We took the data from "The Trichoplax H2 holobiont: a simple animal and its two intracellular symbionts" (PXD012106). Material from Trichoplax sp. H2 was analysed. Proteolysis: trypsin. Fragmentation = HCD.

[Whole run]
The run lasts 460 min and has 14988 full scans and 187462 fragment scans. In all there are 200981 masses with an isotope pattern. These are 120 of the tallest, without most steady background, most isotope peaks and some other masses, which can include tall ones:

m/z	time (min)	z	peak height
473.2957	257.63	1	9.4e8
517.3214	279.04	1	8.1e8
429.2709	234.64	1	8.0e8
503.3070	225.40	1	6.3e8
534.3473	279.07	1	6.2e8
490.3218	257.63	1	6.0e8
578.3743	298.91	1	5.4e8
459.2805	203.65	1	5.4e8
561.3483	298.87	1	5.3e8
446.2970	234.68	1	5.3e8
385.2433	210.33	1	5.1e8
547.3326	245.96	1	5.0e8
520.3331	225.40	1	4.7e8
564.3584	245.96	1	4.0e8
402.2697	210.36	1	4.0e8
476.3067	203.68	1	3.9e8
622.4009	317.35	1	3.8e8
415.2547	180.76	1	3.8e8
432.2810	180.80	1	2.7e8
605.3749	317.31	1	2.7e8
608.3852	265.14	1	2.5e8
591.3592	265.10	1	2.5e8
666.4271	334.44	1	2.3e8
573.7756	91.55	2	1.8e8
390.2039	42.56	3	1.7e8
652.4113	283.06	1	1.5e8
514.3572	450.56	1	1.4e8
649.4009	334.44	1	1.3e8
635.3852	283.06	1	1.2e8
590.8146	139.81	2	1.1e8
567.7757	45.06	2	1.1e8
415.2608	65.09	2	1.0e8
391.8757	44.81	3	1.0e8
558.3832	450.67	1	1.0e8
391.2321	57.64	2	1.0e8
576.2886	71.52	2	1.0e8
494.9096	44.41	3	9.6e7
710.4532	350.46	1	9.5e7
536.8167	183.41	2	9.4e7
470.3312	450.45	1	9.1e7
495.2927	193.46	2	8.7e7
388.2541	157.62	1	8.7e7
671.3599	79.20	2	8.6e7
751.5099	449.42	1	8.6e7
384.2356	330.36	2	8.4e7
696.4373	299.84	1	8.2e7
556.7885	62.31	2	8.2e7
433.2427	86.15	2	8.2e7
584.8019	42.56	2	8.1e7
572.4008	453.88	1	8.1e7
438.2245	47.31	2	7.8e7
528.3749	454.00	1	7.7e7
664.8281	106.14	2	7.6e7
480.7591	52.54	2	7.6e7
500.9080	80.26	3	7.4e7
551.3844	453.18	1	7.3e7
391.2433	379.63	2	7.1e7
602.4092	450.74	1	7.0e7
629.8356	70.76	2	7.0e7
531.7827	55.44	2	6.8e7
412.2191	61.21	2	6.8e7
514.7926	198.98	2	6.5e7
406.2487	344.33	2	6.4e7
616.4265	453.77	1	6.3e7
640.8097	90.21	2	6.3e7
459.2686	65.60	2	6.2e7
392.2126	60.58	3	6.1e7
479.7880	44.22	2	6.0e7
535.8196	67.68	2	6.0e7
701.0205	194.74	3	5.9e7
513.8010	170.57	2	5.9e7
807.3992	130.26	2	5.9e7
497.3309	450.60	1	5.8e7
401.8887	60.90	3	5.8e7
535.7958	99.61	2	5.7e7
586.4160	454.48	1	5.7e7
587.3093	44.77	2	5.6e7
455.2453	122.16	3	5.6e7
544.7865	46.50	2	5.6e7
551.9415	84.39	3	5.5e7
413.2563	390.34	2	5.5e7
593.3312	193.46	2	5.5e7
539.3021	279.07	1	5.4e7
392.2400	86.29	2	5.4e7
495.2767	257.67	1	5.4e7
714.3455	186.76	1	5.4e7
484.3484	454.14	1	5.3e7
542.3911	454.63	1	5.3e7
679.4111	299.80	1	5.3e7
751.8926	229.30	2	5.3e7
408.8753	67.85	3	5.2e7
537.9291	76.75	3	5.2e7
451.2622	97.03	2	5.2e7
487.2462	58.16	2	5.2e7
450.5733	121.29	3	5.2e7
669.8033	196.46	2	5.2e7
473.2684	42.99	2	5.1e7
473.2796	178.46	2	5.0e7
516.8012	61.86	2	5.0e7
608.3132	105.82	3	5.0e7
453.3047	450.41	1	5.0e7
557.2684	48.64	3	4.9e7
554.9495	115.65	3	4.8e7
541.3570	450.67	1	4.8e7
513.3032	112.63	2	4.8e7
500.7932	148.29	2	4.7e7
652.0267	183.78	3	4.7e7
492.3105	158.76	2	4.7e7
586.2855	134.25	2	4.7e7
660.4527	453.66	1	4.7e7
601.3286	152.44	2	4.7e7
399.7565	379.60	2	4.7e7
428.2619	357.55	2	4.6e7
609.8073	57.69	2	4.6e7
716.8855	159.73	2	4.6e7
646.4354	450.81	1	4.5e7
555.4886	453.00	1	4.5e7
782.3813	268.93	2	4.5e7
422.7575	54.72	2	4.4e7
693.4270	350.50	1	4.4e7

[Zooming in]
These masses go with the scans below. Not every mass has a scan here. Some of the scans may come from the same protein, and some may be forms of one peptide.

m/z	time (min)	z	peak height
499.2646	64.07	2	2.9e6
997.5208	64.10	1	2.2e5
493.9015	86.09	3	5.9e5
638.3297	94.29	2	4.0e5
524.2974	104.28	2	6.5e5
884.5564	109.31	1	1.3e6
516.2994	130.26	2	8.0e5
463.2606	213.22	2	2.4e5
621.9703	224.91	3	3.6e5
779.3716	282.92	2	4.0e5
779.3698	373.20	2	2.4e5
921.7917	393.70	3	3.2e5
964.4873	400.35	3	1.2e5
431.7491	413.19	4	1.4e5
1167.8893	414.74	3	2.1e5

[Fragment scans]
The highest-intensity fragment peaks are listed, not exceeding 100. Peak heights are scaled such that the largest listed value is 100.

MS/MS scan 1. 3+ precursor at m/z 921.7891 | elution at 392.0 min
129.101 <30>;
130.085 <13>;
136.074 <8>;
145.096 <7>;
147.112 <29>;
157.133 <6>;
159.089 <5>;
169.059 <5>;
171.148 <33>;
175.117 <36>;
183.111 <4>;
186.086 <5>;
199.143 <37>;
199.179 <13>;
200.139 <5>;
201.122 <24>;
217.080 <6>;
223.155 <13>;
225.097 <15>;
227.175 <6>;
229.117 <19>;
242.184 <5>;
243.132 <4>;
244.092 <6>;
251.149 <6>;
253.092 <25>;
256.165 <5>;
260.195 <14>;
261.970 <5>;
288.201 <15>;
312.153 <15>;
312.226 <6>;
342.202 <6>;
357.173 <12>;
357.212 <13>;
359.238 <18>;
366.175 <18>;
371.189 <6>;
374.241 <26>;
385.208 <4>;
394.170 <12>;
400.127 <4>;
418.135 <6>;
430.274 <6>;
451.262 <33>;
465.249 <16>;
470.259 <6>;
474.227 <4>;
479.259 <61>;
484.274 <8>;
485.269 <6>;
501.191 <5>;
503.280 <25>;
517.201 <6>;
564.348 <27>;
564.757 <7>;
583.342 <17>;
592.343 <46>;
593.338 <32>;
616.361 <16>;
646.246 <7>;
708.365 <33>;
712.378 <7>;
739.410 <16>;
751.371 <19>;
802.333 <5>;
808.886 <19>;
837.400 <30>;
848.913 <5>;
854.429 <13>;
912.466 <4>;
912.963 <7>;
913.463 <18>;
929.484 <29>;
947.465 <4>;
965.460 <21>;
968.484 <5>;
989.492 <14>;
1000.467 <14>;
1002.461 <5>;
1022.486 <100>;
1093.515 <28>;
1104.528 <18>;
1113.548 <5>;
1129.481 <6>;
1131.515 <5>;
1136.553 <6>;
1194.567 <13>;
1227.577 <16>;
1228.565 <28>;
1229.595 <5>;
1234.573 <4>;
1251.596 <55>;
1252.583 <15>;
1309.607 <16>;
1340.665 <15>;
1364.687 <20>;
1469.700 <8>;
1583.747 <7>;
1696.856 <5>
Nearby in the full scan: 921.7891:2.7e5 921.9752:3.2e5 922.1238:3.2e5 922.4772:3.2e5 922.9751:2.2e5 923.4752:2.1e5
Peak labels: 175.117: y1 +R, 288.201: y2 +I, 359.238: y3 +A, 430.274: y4 +A, 593.338: y5 +Y, 708.365: y6 +D, 837.400: y7 +E, 965.460: y8 +Q, 1022.486: y9 +G, 1093.515: y10 +A, 1194.567: y11 +T, 1309.607: y12 +D, 199.143: b2 +VV, 312.226: b3 +L, 484.274: b5 +DG, 583.342: b6 +V, 712.378: b7 +E, 1000.467: b9 +C[+57.0215]Q, 1113.548: b10 +I, 1228.565: b11 +D, 947.465: y8-18, 474.227: y8-18^2, 1131.515: y20-18^2, 171.148: a2, 256.165: internal AAI, 357.173: internal QID, 385.208: internal VLDG, 400.127: internal EC[+57.0215]Q-18, 418.135: internal EC[+57.0215]Q, 470.259: internal QIDI, 517.201: internal VEC[+57.0215]Q, 136.074: imm Y
Top hit: VVLDGVEC[+57.0215]QIDILDTAGQEDYAAIR
Match confidence: almost certain
Alternatives: n/a
Likely co-fragmented peptide: LIDHIFDNC[+57.0215]VIENIK, charge 2, m/z 921.97; its peaks: 147.112: y1, 227.175: b2, 260.195: y2, 342.202: b3, 479.259: b4, 503.280: y4, 592.343: b5, 616.361: y5, 739.410: b6, 854.429: b7, 1104.528: y9, 1227.577: b10, 1251.596: y10, 1469.700: b12, 1583.747: b13

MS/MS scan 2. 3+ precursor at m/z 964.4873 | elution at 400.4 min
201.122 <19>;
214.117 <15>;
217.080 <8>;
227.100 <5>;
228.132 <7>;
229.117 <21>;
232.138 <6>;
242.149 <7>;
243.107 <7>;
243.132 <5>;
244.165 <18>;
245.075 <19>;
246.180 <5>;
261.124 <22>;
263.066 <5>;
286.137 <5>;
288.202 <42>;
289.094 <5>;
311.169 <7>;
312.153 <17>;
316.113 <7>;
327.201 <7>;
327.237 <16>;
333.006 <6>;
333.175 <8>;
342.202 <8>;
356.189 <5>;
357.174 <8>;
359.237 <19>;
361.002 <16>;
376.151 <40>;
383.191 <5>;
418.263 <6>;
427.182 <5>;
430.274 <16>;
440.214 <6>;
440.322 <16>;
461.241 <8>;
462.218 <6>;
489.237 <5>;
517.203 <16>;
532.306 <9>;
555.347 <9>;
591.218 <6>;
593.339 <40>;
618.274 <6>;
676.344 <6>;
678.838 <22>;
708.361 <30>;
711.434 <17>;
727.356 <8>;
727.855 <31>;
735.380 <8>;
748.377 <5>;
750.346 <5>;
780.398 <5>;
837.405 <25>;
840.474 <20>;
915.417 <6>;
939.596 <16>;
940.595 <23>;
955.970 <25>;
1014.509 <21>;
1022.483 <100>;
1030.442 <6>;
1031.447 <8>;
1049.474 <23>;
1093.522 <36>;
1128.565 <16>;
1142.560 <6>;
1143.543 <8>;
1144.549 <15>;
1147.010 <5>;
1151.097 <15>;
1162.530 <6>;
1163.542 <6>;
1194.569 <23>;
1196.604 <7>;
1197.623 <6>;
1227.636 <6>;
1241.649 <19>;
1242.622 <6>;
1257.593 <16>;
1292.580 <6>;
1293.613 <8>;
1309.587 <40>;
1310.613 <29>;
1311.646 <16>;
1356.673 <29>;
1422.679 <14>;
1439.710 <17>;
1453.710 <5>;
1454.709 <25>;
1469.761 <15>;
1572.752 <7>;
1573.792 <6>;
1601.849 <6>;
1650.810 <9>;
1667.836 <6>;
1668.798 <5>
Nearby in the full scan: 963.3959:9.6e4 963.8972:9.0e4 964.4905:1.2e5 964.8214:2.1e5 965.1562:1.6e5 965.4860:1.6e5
Compared with scan 1, this peptide measures about 128.09 Da heavier. Shared peaks include scan 1's y4, y5, y6, y7, y9, y10, y11 and y12. Moved by the same mass: scan 1's b2 to 327.237 (b3 here), b3 to 440.322 (b4 here), b6 to 711.434 (b7 here), b7 to 840.474 (b8 here), b9 to 1128.565 (b10 here).
Peak labels: 288.202: y2 +IR, 359.237: y3 +A, 430.274: y4 +A, 593.339: y5 +Y, 708.361: y6 +D, 837.405: y7 +E, 1022.483: y9 +GQ, 1093.522: y10 +A, 1194.569: y11 +T, 1309.587: y12 +D, 1422.679: y13 +L, 327.237: b3 +KVV, 440.322: b4 +L, 555.347: b5 +D, 711.434: b7 +GV, 840.474: b8 +E, 1128.565: b10 +C[+57.0215]Q, 1241.649: b11 +I, 1356.673: b12 +D, 678.838: b12^2, 1469.761: b13 +I, 735.380: b13^2, 1292.580: y12-17, 1293.613: b24-18^2, 201.122: internal LD-28, 217.080: internal DT, 229.117: internal LD, 242.149: internal QI, 245.075: internal ED, 286.137: internal LDG, 289.094: internal C[+57.0215]Q, 342.202: internal IDI, 357.174: internal QID, 517.203: internal VEC[+57.0215]Q
Top hit: KVVLDGVEC[+57.0215]QIDILDTAGQEDYAAIR
Match confidence: almost certain
Alternatives: n/a

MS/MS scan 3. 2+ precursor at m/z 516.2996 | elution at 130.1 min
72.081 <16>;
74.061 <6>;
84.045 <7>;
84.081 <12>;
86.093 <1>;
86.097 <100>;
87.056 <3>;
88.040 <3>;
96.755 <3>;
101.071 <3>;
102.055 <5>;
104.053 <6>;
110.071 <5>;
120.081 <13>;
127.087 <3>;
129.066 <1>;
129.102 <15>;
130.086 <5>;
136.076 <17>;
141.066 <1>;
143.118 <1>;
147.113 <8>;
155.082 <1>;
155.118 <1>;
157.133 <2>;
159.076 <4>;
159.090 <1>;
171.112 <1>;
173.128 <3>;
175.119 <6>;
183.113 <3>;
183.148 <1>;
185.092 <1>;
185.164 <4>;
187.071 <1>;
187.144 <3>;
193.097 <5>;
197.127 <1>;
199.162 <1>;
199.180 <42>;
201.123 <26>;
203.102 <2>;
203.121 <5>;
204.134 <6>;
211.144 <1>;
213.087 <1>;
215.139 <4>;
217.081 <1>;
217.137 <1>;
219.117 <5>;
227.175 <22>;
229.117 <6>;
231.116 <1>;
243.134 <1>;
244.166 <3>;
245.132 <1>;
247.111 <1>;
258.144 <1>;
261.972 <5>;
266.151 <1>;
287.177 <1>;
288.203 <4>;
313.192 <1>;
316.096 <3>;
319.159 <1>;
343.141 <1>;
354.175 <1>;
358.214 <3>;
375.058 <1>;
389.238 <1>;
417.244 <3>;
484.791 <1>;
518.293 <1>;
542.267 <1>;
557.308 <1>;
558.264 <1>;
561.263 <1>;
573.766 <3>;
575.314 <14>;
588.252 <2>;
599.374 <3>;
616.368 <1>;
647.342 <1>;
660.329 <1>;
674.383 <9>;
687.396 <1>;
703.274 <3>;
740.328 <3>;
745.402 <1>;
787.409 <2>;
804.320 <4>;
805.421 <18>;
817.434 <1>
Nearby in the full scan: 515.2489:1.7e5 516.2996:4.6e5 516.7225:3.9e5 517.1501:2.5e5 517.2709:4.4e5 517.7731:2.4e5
Peak labels: 147.113: y1 +K, 204.134: y2 +G, 417.244: y5 +GGV, 518.293: y6 +T, 575.314: y7 +G, 674.383: y8 +V, 805.421: y9 +M, 227.175: b2 +II, 358.214: b3 +M, 129.102: y1-18, 130.086: y1-17, 557.308: y7-18, 787.409: y9-18, 199.180: a2, 141.066: internal GT-18, 159.076: internal GT, 203.121: internal MV-28, 217.137: internal IM-28, 231.116: internal MV, 245.132: internal IM, 258.144: internal VGT, 72.081: imm V, 74.061: imm T, 84.081: imm K-17, 86.097: imm L/I, 104.053: imm M
Top hit: IIMVGTGGVGK
Match confidence: almost certain
Alternatives: n/a

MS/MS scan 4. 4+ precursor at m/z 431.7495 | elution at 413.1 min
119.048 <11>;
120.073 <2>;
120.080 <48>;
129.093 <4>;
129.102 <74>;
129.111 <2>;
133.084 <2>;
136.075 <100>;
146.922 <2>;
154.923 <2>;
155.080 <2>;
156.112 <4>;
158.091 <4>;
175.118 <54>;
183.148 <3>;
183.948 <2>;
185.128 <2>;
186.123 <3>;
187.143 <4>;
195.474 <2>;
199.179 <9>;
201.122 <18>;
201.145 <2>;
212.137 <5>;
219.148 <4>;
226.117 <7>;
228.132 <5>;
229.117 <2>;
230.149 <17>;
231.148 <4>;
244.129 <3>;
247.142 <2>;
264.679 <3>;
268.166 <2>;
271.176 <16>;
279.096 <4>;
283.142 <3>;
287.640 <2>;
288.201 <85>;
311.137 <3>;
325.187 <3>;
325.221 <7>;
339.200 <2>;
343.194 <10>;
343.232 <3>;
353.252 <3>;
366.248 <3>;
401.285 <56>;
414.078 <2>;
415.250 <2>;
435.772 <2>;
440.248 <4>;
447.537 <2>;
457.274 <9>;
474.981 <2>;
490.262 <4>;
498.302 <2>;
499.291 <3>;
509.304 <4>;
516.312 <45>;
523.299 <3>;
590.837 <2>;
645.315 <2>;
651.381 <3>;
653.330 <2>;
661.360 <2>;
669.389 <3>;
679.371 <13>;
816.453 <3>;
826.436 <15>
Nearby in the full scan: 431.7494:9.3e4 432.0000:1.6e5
Peak labels: 175.118: y1 +R, 288.201: y2 +L, 401.285: y3 +L, 201.145: y3^2, 516.312: y4 +D, 679.371: y5 +Y, 826.436: y6 +F, 230.149: b2 +TK, 343.232: b3 +L, 457.274: b4 +N, 523.299: b9^2, 158.091: y1-17, 271.176: y2-17, 498.302: y4-18, 499.291: y4-17, 661.360: y5-18, 212.137: b2-18, 325.221: b3-18, 440.248: b4-17, 201.122: internal DL-28, 219.148: internal VF-28, 228.132: internal LN, 229.117: internal DL, 244.129: internal DK, 247.142: internal VF, 279.096: internal YD, 283.142: internal FY-28, 311.137: internal FY, 343.194: internal VDK, 490.262: internal DKVF, 120.080: imm F, 129.111: imm R, 136.075: imm Y
Top hit: TKLNVDKVFYDLLR
Match confidence: almost certain
Alternatives: n/a

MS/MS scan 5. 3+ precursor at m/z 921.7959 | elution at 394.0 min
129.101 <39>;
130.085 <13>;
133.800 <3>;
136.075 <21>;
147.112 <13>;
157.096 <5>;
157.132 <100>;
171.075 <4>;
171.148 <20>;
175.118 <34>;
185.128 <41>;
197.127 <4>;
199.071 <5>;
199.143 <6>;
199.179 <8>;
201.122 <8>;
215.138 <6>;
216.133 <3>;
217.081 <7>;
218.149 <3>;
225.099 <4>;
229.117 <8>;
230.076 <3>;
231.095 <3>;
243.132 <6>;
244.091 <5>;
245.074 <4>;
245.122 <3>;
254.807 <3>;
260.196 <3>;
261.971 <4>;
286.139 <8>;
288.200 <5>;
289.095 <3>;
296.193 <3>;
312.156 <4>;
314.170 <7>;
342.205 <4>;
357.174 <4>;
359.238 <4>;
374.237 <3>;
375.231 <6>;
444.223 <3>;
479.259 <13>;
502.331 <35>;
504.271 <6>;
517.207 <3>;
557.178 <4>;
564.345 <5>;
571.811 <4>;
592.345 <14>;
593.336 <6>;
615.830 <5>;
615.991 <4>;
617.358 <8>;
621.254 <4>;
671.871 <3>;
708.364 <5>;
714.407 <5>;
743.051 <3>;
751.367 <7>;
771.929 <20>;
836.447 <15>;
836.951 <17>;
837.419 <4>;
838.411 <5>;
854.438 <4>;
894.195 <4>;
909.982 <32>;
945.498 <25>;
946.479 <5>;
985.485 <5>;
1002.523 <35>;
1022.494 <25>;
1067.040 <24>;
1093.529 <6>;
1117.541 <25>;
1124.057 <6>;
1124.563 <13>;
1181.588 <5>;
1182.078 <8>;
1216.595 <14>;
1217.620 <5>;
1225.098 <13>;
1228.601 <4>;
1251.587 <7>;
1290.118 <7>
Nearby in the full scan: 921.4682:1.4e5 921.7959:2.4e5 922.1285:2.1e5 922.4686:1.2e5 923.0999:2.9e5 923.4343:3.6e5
Same precursor as scan 1, but 2 min later. Shared peaks include that scan's y1, y2, y3, y5, y6, y7, y9 and y10.
Peak labels: 175.118: y1 +R, 288.200: y2 +I, 359.238: y3 +A, 593.336: y5 +YA, 708.364: y6 +D, 837.419: y7 +E, 1022.494: y9 +GQ, 1093.529: y10 +A, 946.479: y17^2, 199.143: b2 +VV, 1228.601: b11, 171.148: a2, 136.075: imm Y
Top hit: VVLDGVEC[+57.0215]QIDILDTAGQEDYAAIR
Match confidence: highly likely
Alternatives: n/a

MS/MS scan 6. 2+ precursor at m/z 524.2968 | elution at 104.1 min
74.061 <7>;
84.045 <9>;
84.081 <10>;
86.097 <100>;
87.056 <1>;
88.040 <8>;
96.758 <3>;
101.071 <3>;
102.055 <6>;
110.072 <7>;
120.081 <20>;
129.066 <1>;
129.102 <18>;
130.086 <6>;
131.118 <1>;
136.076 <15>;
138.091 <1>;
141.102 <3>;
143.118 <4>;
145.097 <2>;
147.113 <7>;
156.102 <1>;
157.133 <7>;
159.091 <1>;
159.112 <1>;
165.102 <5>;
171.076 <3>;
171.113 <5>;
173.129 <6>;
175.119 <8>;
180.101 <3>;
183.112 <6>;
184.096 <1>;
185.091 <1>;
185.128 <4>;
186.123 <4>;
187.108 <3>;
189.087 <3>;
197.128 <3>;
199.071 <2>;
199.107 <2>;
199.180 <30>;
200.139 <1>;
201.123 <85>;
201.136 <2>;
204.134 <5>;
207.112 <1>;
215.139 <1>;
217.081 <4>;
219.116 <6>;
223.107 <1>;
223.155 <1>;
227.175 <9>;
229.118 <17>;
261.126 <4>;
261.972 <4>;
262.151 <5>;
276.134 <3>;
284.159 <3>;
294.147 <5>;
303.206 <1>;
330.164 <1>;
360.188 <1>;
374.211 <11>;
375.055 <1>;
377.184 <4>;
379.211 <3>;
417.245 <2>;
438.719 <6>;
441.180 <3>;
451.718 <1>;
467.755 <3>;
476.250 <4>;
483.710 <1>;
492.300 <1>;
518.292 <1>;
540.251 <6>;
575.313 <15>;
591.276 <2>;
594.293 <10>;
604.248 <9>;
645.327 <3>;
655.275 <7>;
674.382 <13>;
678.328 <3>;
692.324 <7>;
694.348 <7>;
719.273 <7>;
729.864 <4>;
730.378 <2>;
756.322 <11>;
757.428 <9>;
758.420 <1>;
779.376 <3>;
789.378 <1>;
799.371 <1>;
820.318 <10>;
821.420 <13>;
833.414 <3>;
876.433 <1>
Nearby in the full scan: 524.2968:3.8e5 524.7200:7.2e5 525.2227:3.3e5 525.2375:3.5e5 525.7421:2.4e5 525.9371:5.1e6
Against scan 3, the neutral mass is about 15.99 Da heavier. Recurring here: scan 3's b2, y1, y2, y5, y6, y7 and y8. Moved by the same mass: scan 3's b3 to 374.211, y9 to 821.420.
Peak labels: 147.113: y1 +K, 204.134: y2 +G, 303.206: y3 +V, 417.245: y5 +GG, 518.292: y6 +T, 575.313: y7 +G, 674.382: y8 +V, 821.420: y9 +M[+15.9949], 467.755: y10^2 +I, 227.175: b2 +II, 374.211: b3 +M[+15.9949], 129.102: y1-18, 130.086: y1-17, 186.123: y2-18, 187.108: y2-17, 199.180: a2, 492.300: precursor-64^2, 74.061: imm T, 84.081: imm K-17, 86.097: imm L/I
Top hit: IIM[+15.9949]VGTGGVGK
Match confidence: almost certain
Alternatives: n/a
Likely co-fragmented peptide: DLTDYM[+15.9949]M[+15.9949]K, charge 2, m/z 524.72; its peaks: 229.118: b2, 294.147: y2, 330.164: b3, 441.180: y3, 604.248: y4, 719.273: y5, 820.318: y6

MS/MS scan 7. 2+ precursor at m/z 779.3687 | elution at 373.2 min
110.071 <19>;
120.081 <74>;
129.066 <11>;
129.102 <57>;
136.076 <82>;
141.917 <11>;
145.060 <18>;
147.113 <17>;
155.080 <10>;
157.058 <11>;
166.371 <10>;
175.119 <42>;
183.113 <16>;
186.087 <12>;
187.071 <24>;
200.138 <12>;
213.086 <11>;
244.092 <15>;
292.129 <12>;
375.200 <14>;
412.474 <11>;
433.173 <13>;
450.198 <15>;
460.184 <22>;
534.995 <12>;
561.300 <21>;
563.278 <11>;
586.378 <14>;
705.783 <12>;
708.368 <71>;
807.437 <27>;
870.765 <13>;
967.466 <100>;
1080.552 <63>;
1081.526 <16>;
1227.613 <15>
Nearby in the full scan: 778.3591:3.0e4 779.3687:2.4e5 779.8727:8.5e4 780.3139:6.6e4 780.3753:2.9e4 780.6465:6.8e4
Peak labels: 175.119: y1 +R, 375.200: y3 +AE, 561.300: y5 +SV, 708.368: y6 +F, 807.437: y7 +V, 967.466: y8 +C[+57.0215], 1080.552: y9 +L, 1227.613: y10 +F, 145.060: b2 +SG, 460.184: b5-18, 187.071: internal GE, 244.092: internal GEG, 120.081: imm F
Top hit: SGEGFLC[+57.0215]VFSVAER
Match confidence: almost certain
Alternatives: n/a

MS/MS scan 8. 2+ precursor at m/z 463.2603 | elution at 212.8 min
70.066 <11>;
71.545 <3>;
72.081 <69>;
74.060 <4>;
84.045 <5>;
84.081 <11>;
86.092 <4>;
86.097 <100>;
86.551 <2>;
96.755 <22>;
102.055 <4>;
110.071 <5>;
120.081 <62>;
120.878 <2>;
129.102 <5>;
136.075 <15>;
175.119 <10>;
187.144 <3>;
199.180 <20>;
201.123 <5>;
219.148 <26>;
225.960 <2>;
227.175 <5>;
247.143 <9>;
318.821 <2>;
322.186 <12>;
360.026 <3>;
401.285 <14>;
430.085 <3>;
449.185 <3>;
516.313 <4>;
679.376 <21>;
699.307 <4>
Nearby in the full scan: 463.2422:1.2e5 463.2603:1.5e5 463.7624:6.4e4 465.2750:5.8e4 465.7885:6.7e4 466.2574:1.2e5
Relative to scan 4, this peptide measures about 798.46 Da lighter. Shared peaks include that scan's y1, y3, y4 and y5.
Peak labels: 175.119: y1 +R, 401.285: y3 +LL, 516.313: y4 +D, 679.376: y5 +Y, 247.143: b2 +VF, 219.148: a2, 199.180: internal LL-28, 227.175: internal LL, 72.081: imm V, 86.097: imm L/I, 120.081: imm F, 136.075: imm Y
Top hit: VFYDLLR
Match confidence: highly likely
Alternatives: n/a

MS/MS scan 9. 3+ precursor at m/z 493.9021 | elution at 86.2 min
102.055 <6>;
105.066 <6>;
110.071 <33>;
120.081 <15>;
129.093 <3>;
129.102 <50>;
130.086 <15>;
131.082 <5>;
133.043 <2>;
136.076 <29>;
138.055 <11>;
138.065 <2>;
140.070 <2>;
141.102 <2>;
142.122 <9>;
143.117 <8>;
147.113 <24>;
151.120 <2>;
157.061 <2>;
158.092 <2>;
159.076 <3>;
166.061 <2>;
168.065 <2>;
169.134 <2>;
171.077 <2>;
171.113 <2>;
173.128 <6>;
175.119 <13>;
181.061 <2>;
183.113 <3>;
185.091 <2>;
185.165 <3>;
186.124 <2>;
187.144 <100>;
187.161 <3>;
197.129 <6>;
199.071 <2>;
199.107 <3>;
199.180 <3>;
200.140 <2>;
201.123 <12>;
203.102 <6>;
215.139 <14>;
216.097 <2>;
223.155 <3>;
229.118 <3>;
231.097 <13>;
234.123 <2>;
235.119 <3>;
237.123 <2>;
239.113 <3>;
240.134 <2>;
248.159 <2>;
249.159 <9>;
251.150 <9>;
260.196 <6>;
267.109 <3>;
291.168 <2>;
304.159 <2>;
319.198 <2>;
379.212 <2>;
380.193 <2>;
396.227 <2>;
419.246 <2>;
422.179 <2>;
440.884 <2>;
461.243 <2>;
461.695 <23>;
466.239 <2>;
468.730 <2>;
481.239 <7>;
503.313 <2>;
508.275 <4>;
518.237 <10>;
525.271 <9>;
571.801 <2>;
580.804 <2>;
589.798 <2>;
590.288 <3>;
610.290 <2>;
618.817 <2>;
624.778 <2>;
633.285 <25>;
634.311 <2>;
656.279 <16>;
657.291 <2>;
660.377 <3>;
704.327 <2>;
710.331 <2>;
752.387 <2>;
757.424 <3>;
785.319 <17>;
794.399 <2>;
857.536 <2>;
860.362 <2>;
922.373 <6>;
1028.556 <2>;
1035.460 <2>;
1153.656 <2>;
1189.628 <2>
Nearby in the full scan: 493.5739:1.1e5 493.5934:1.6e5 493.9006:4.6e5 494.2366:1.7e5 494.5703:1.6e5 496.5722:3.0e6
Peak labels: 175.119: y1 +R, 422.179: y3 +C[+57.0215]S, 656.279: y5 +YA, 785.319: y6 +E, 922.373: y7 +H, 461.695: y7^2, 1035.460: y8 +L, 518.237: y8^2, 633.285: y10^2 +TE, 215.139: b2 +TI, 158.092: y1-17, 624.778: y10-17^2, 197.129: b2-18, 187.144: a2, 203.102: internal TE-28, 223.155: internal LH-28, 231.097: internal TE, 239.113: internal HE-28, 251.150: internal LH, 267.109: internal HE, 380.193: internal ELH, 481.239: internal TELH, 102.055: imm E, 110.071: imm H, 133.043: imm C(cam), 136.076: imm Y
Top hit: TITELHEYAC[+57.0215]SR
Match confidence: almost certain
Alternatives: n/a

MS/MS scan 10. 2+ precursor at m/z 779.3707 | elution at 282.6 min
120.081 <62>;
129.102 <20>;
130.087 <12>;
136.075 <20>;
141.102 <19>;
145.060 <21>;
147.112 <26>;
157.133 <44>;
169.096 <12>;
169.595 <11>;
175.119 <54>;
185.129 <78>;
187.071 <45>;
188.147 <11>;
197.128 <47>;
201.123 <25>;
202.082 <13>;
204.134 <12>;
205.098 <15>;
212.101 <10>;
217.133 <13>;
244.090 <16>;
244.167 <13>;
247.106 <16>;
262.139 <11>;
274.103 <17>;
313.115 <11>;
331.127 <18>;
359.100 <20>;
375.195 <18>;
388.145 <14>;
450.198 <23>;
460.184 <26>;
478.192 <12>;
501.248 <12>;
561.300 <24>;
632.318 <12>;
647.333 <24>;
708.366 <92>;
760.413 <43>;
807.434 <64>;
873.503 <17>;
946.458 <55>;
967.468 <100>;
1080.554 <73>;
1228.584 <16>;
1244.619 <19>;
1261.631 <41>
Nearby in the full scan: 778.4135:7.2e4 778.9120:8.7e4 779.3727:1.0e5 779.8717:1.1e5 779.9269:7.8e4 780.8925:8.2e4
The same precursor as scan 7, but 91 min earlier. Recurring here: that scan's b2, y1, y3, y5, y6, y7, y8 and y9.
Peak labels: 175.119: y1 +R, 375.195: y3 +AE, 561.300: y5 +SV, 708.366: y6 +F, 807.434: y7 +V, 967.468: y8 +C[+57.0215], 1080.554: y9 +L, 145.060: b2 +SG, 274.103: b3 +E, 331.127: b4 +G, 478.192: b5 +F, 313.115: b4-18, 460.184: b5-18, 450.198: a5, 187.071: internal GE, 205.098: internal GF, 244.090: internal GEG, 120.081: imm F
Top hit: SGEGFLC[+57.0215]VFSVAER
Match confidence: almost certain
Alternatives: n/a

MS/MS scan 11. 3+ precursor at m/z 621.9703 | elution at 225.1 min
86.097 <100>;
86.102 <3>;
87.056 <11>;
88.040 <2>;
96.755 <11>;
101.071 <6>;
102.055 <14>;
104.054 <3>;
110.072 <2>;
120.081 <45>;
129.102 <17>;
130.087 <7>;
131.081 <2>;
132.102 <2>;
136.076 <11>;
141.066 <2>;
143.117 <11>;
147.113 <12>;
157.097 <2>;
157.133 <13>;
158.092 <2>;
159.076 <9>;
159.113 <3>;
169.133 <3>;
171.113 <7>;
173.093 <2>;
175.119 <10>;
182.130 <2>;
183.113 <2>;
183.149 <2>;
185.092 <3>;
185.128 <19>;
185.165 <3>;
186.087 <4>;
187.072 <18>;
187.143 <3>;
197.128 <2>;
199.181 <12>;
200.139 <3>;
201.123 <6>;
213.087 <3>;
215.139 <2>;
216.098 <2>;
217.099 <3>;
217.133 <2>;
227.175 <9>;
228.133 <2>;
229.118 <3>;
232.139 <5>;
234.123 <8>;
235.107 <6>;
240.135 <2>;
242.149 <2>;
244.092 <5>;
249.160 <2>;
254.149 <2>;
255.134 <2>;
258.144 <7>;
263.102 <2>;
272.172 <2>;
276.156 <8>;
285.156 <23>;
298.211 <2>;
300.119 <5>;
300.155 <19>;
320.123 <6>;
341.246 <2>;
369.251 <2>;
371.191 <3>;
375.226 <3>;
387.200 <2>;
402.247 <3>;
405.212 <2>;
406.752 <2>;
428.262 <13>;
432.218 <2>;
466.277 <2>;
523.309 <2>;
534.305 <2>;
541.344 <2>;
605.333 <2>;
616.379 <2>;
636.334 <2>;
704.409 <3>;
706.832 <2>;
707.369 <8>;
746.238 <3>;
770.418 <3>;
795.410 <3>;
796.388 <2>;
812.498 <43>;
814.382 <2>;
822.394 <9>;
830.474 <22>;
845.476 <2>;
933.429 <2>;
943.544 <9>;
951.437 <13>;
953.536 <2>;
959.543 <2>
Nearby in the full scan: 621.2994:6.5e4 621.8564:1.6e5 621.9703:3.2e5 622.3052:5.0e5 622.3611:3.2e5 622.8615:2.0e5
Peak labels: 147.113: y1 +K, 276.156: y2 +E, 375.226: y3 +V, 636.334: y5 +NF, 707.369: y6 +A, 822.394: y7 +D, 951.437: y8 +E, 185.128: b2 +LA, 298.211: b3 +L, 369.251: b4 +A, 814.382: b9, 129.102: y1-18, 130.087: y1-17, 258.144: y2-18, 933.429: y8-18, 796.388: b9-18, 157.133: a2, 244.092: internal DAG, 300.155: internal LAD, 371.191: internal ALAD, 86.097: imm L/I, 87.056: imm N, 88.040: imm D, 102.055: imm E, 120.081: imm F
Top hit: LALADAGDSVEDANFVEK
Match confidence: almost certain
Alternatives: n/a

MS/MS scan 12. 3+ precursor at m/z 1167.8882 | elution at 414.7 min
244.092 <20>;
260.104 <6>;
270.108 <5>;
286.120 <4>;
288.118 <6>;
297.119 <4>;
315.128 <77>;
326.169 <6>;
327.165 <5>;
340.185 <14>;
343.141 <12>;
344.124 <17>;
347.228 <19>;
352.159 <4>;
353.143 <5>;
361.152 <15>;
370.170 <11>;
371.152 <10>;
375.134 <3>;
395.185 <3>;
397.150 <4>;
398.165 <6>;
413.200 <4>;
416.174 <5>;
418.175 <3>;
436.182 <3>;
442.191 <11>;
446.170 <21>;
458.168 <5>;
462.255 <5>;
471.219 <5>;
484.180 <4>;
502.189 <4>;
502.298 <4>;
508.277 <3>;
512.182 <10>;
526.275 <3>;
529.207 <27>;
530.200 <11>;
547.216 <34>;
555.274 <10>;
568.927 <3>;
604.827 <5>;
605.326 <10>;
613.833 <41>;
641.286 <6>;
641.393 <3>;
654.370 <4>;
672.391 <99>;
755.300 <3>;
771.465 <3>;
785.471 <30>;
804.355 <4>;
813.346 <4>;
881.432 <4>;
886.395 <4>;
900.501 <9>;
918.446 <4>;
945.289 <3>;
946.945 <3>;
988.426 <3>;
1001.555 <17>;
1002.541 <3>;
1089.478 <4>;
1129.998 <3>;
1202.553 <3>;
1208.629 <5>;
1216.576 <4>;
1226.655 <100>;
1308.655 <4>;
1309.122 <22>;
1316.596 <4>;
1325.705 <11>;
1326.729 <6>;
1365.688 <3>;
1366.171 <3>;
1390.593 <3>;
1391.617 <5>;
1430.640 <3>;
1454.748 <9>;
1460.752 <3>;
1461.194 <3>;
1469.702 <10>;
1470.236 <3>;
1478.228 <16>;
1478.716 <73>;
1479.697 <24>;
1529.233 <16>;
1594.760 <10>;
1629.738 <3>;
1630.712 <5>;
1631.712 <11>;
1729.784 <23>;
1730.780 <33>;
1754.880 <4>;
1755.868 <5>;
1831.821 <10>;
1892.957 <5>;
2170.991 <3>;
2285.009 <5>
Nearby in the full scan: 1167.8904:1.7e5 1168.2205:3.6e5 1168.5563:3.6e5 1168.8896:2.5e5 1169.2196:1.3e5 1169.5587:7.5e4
Peak labels: 347.228: y3 +SLK, 462.255: y4 +D, 672.391: y6 +PL, 785.471: y7 +I, 900.501: y8 +D, 1001.555: y9 +T, 1226.655: y11 +PQ, 613.833: y11^2, 1325.705: y12 +V, 1454.748: y13 +E, 1754.880: y16 +DNA, 1478.228: y25^2, 315.128: b3 +ADQ, 446.170: b4 +M, 547.216: b5 +T, 886.395: b8 +PEI, 654.370: y6-18, 1208.629: y11-18, 604.827: y11-18^2, 605.326: y11-17^2, 1469.702: y25-17^2, 297.119: b3-18, 529.207: b5-18, 530.200: b5-17, 755.300: b7-18, 1729.784: b14-18, 1129.998: b19-17^2, 418.175: a4, 244.092: internal DQ, 260.104: internal QM, 326.169: internal EVP, 327.165: internal PQT, 340.185: internal PEI, 343.141: internal QMT-18, 361.152: internal QMT, 375.134: internal DQM, 413.200: internal PLDS, 442.191: internal PQTD, 555.274: internal PQTDI, 804.355: internal PEIWDY, 1730.780: b14-18+i
Top hit: ADQMTPEIWDYIFHDNAEVPQTDIPLDSLK
Match confidence: highly likely
Alternatives: n/a

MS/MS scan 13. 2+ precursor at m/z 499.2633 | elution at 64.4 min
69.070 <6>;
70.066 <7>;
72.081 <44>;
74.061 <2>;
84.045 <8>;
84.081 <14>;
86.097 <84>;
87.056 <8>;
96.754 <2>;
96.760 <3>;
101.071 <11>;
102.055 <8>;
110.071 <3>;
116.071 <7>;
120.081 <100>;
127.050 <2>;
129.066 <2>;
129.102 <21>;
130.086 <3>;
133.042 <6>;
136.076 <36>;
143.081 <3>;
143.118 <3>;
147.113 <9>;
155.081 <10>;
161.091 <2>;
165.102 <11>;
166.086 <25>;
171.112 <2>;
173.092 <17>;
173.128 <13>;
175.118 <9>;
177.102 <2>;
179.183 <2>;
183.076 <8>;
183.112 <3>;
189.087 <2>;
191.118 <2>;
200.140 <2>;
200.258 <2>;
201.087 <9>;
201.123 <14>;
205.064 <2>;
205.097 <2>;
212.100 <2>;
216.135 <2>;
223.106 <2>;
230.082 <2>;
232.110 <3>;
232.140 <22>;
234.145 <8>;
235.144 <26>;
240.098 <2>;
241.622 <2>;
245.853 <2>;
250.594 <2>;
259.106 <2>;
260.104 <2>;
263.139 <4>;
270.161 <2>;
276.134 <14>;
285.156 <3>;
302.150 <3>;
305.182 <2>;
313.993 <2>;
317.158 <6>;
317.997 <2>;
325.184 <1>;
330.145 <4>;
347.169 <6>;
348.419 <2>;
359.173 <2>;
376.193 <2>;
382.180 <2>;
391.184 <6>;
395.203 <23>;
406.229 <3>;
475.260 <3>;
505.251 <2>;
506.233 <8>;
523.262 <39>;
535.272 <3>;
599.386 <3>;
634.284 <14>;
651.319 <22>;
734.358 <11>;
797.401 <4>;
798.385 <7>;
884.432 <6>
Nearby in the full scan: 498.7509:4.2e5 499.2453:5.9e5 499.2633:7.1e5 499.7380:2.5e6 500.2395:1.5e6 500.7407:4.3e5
Peak labels: 147.113: y1 +K, 305.182: y3 +SA, 406.229: y4 +T, 535.272: y5 +E, 797.401: y7 +YV, 884.432: y8 +S, 201.123: b2 +IS, 129.102: y1-18, 130.086: y1-17, 200.140: y2-18, 183.112: b2-18, 173.128: a2, 72.081: imm V, 74.061: imm T, 84.045: imm E-18, 84.081: imm K-17, 86.097: imm L/I, 102.055: imm E, 136.076: imm Y
Top hit: ISYVETSAK
Match confidence: almost certain
Alternatives: n/a
Likely co-fragmented peptide: EAFQQYGR, charge 2, m/z 499.74; its peaks: 175.118: y1, 201.087: b2, 232.140: y2, 395.203: y3, 523.262: y4, 651.319: y5, 798.385: y6

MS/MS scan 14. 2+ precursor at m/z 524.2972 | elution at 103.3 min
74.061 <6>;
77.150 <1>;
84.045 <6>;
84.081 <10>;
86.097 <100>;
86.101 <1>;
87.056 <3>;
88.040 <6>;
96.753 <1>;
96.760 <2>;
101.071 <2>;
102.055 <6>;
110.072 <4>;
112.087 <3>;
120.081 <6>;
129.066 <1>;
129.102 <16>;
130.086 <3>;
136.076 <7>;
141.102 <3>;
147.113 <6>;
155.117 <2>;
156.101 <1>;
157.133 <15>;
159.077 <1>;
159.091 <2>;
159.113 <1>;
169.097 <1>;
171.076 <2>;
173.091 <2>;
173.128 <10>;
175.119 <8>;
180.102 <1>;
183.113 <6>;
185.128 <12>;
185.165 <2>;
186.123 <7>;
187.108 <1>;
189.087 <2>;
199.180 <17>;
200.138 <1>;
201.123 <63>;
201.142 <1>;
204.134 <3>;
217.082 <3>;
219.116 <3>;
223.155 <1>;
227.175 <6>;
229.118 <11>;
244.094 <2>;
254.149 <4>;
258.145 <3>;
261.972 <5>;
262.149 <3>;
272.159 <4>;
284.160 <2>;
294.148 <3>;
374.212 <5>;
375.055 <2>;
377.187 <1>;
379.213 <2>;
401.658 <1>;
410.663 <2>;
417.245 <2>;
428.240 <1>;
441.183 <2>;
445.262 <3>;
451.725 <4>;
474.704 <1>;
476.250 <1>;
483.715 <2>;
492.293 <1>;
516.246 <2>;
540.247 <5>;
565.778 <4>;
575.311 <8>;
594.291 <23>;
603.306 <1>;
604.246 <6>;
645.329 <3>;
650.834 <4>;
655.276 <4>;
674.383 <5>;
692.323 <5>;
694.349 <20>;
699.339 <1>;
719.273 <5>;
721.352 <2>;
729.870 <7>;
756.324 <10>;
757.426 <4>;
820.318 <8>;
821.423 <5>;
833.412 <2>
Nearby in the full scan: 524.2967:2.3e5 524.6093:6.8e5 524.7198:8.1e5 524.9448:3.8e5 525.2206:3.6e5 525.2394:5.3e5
Same precursor as scan 6. The peaks in common include that scan's b2, b3, y1, y2, y5, y7, y8 and y9.
Peak labels: 147.113: y1 +K, 204.134: y2 +G, 417.245: y5 +GGV, 575.311: y7 +GT, 674.383: y8 +V, 821.423: y9 +M[+15.9949], 227.175: b2 +II, 374.212: b3 +M[+15.9949], 129.102: y1-18, 130.086: y1-17, 186.123: y2-18, 187.108: y2-17, 199.180: a2, 258.145: internal VGT, 74.061: imm T, 84.081: imm K-17, 86.097: imm L/I
Top hit: IIM[+15.9949]VGTGGVGK
Match confidence: almost certain
Alternatives: n/a
Likely co-fragmented peptide: DLTDYM[+15.9949]M[+15.9949]K, charge 2, m/z 524.72; its peaks: 229.118: b2, 294.148: y2, 441.183: y3, 604.246: y4, 719.273: y5, 820.318: y6

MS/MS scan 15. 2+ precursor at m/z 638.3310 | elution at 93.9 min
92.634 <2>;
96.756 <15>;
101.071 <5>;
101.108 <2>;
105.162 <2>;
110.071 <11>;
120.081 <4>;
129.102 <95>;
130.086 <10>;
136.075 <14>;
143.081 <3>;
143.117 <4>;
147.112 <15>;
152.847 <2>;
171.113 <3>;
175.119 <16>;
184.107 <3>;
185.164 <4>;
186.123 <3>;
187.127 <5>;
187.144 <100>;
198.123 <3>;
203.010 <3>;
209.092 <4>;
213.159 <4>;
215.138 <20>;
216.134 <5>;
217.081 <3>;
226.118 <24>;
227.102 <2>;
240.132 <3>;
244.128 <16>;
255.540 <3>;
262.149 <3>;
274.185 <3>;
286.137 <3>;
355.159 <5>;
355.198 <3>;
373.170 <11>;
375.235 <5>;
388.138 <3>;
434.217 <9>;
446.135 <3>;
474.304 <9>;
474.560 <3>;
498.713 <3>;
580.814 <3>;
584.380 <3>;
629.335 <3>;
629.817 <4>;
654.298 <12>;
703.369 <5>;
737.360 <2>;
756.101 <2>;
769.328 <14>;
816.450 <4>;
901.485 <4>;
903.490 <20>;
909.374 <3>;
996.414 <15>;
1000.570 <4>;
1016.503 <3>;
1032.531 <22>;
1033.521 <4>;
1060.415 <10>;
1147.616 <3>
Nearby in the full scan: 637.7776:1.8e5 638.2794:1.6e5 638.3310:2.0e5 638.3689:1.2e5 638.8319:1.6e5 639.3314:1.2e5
Peak labels: 175.119: y1 +R, 262.149: y2 +S, 375.235: y3 +I, 474.304: y4 +V, 703.369: y6 +ND, 816.450: y7 +I, 903.490: y8 +S, 1032.531: y9 +E, 580.814: y10^2 +K, 244.128: b2 +DK, 373.170: b3 +E, 226.118: b2-18, 227.102: b2-17, 355.159: b3-18, 216.134: a2, 629.817: precursor-17^2, 101.108: imm K
Top hit: DKESINDVISR
Match confidence: almost certain
Alternatives: n/a
Likely co-fragmented peptide: TLSGM[+15.9949]DGYC[+57.0215]VR, charge 2, m/z 637.78; its peaks: 215.138: b2, 274.185: y2, 434.217: y3, 654.298: y5, 769.328: y6, 1060.415: y9

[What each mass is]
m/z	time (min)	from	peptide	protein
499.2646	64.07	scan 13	ISYVETSAK	small monomeric GTPase (B3RTD8)
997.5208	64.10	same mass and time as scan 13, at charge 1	ISYVETSAK	small monomeric GTPase (B3RTD8)
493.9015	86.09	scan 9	TITELHEYAC[+57.0215]SR	leucine--tRNA ligase (B3SBQ2)
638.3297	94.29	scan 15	DKESINDVISR	leucine--tRNA ligase (B3SBQ2)
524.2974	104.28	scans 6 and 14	IIM[+15.9949]VGTGGVGK	small monomeric GTPase (B3RTD8)
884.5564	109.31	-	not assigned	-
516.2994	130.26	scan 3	IIMVGTGGVGK	small monomeric GTPase (B3RTD8)
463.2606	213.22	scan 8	VFYDLLR	small monomeric GTPase (B3RTD8)
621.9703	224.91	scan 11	LALADAGDSVEDANFVEK	leucine--tRNA ligase (B3SBQ2)
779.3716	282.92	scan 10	SGEGFLC[+57.0215]VFSVAER	small monomeric GTPase (B3RTD8)
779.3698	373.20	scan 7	SGEGFLC[+57.0215]VFSVAER	small monomeric GTPase (B3RTD8)
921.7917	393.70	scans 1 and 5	VVLDGVEC[+57.0215]QIDILDTAGQEDYAAIR	small monomeric GTPase (B3RTD8)
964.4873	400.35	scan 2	KVVLDGVEC[+57.0215]QIDILDTAGQEDYAAIR	small monomeric GTPase (B3RTD8)
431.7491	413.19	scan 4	TKLNVDKVFYDLLR	small monomeric GTPase (B3RTD8)
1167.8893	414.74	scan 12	ADQMTPEIWDYIFHDNAEVPQTDIPLDSLK	leucine--tRNA ligase (B3SBQ2)

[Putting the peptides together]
- Scans 1, 2, 3, 4, 5, 6, 7, 8, 10, 13 and 14: 7 peptides of small monomeric GTPase (TRIADDRAFT_22031, B3RTD8, Trichoplax adhaerens). These scans cover residues 14-24, 51-76, 82-95 and 147-169 of its 195 residues.
- Scans 9, 11, 12 and 15: 4 peptides of leucine--tRNA ligase (TRIADDRAFT_61696, B3SBQ2, Trichoplax adhaerens). These scans cover residues 554-565, 617-646, 731-748 and 1046-1056 of its 1130 residues.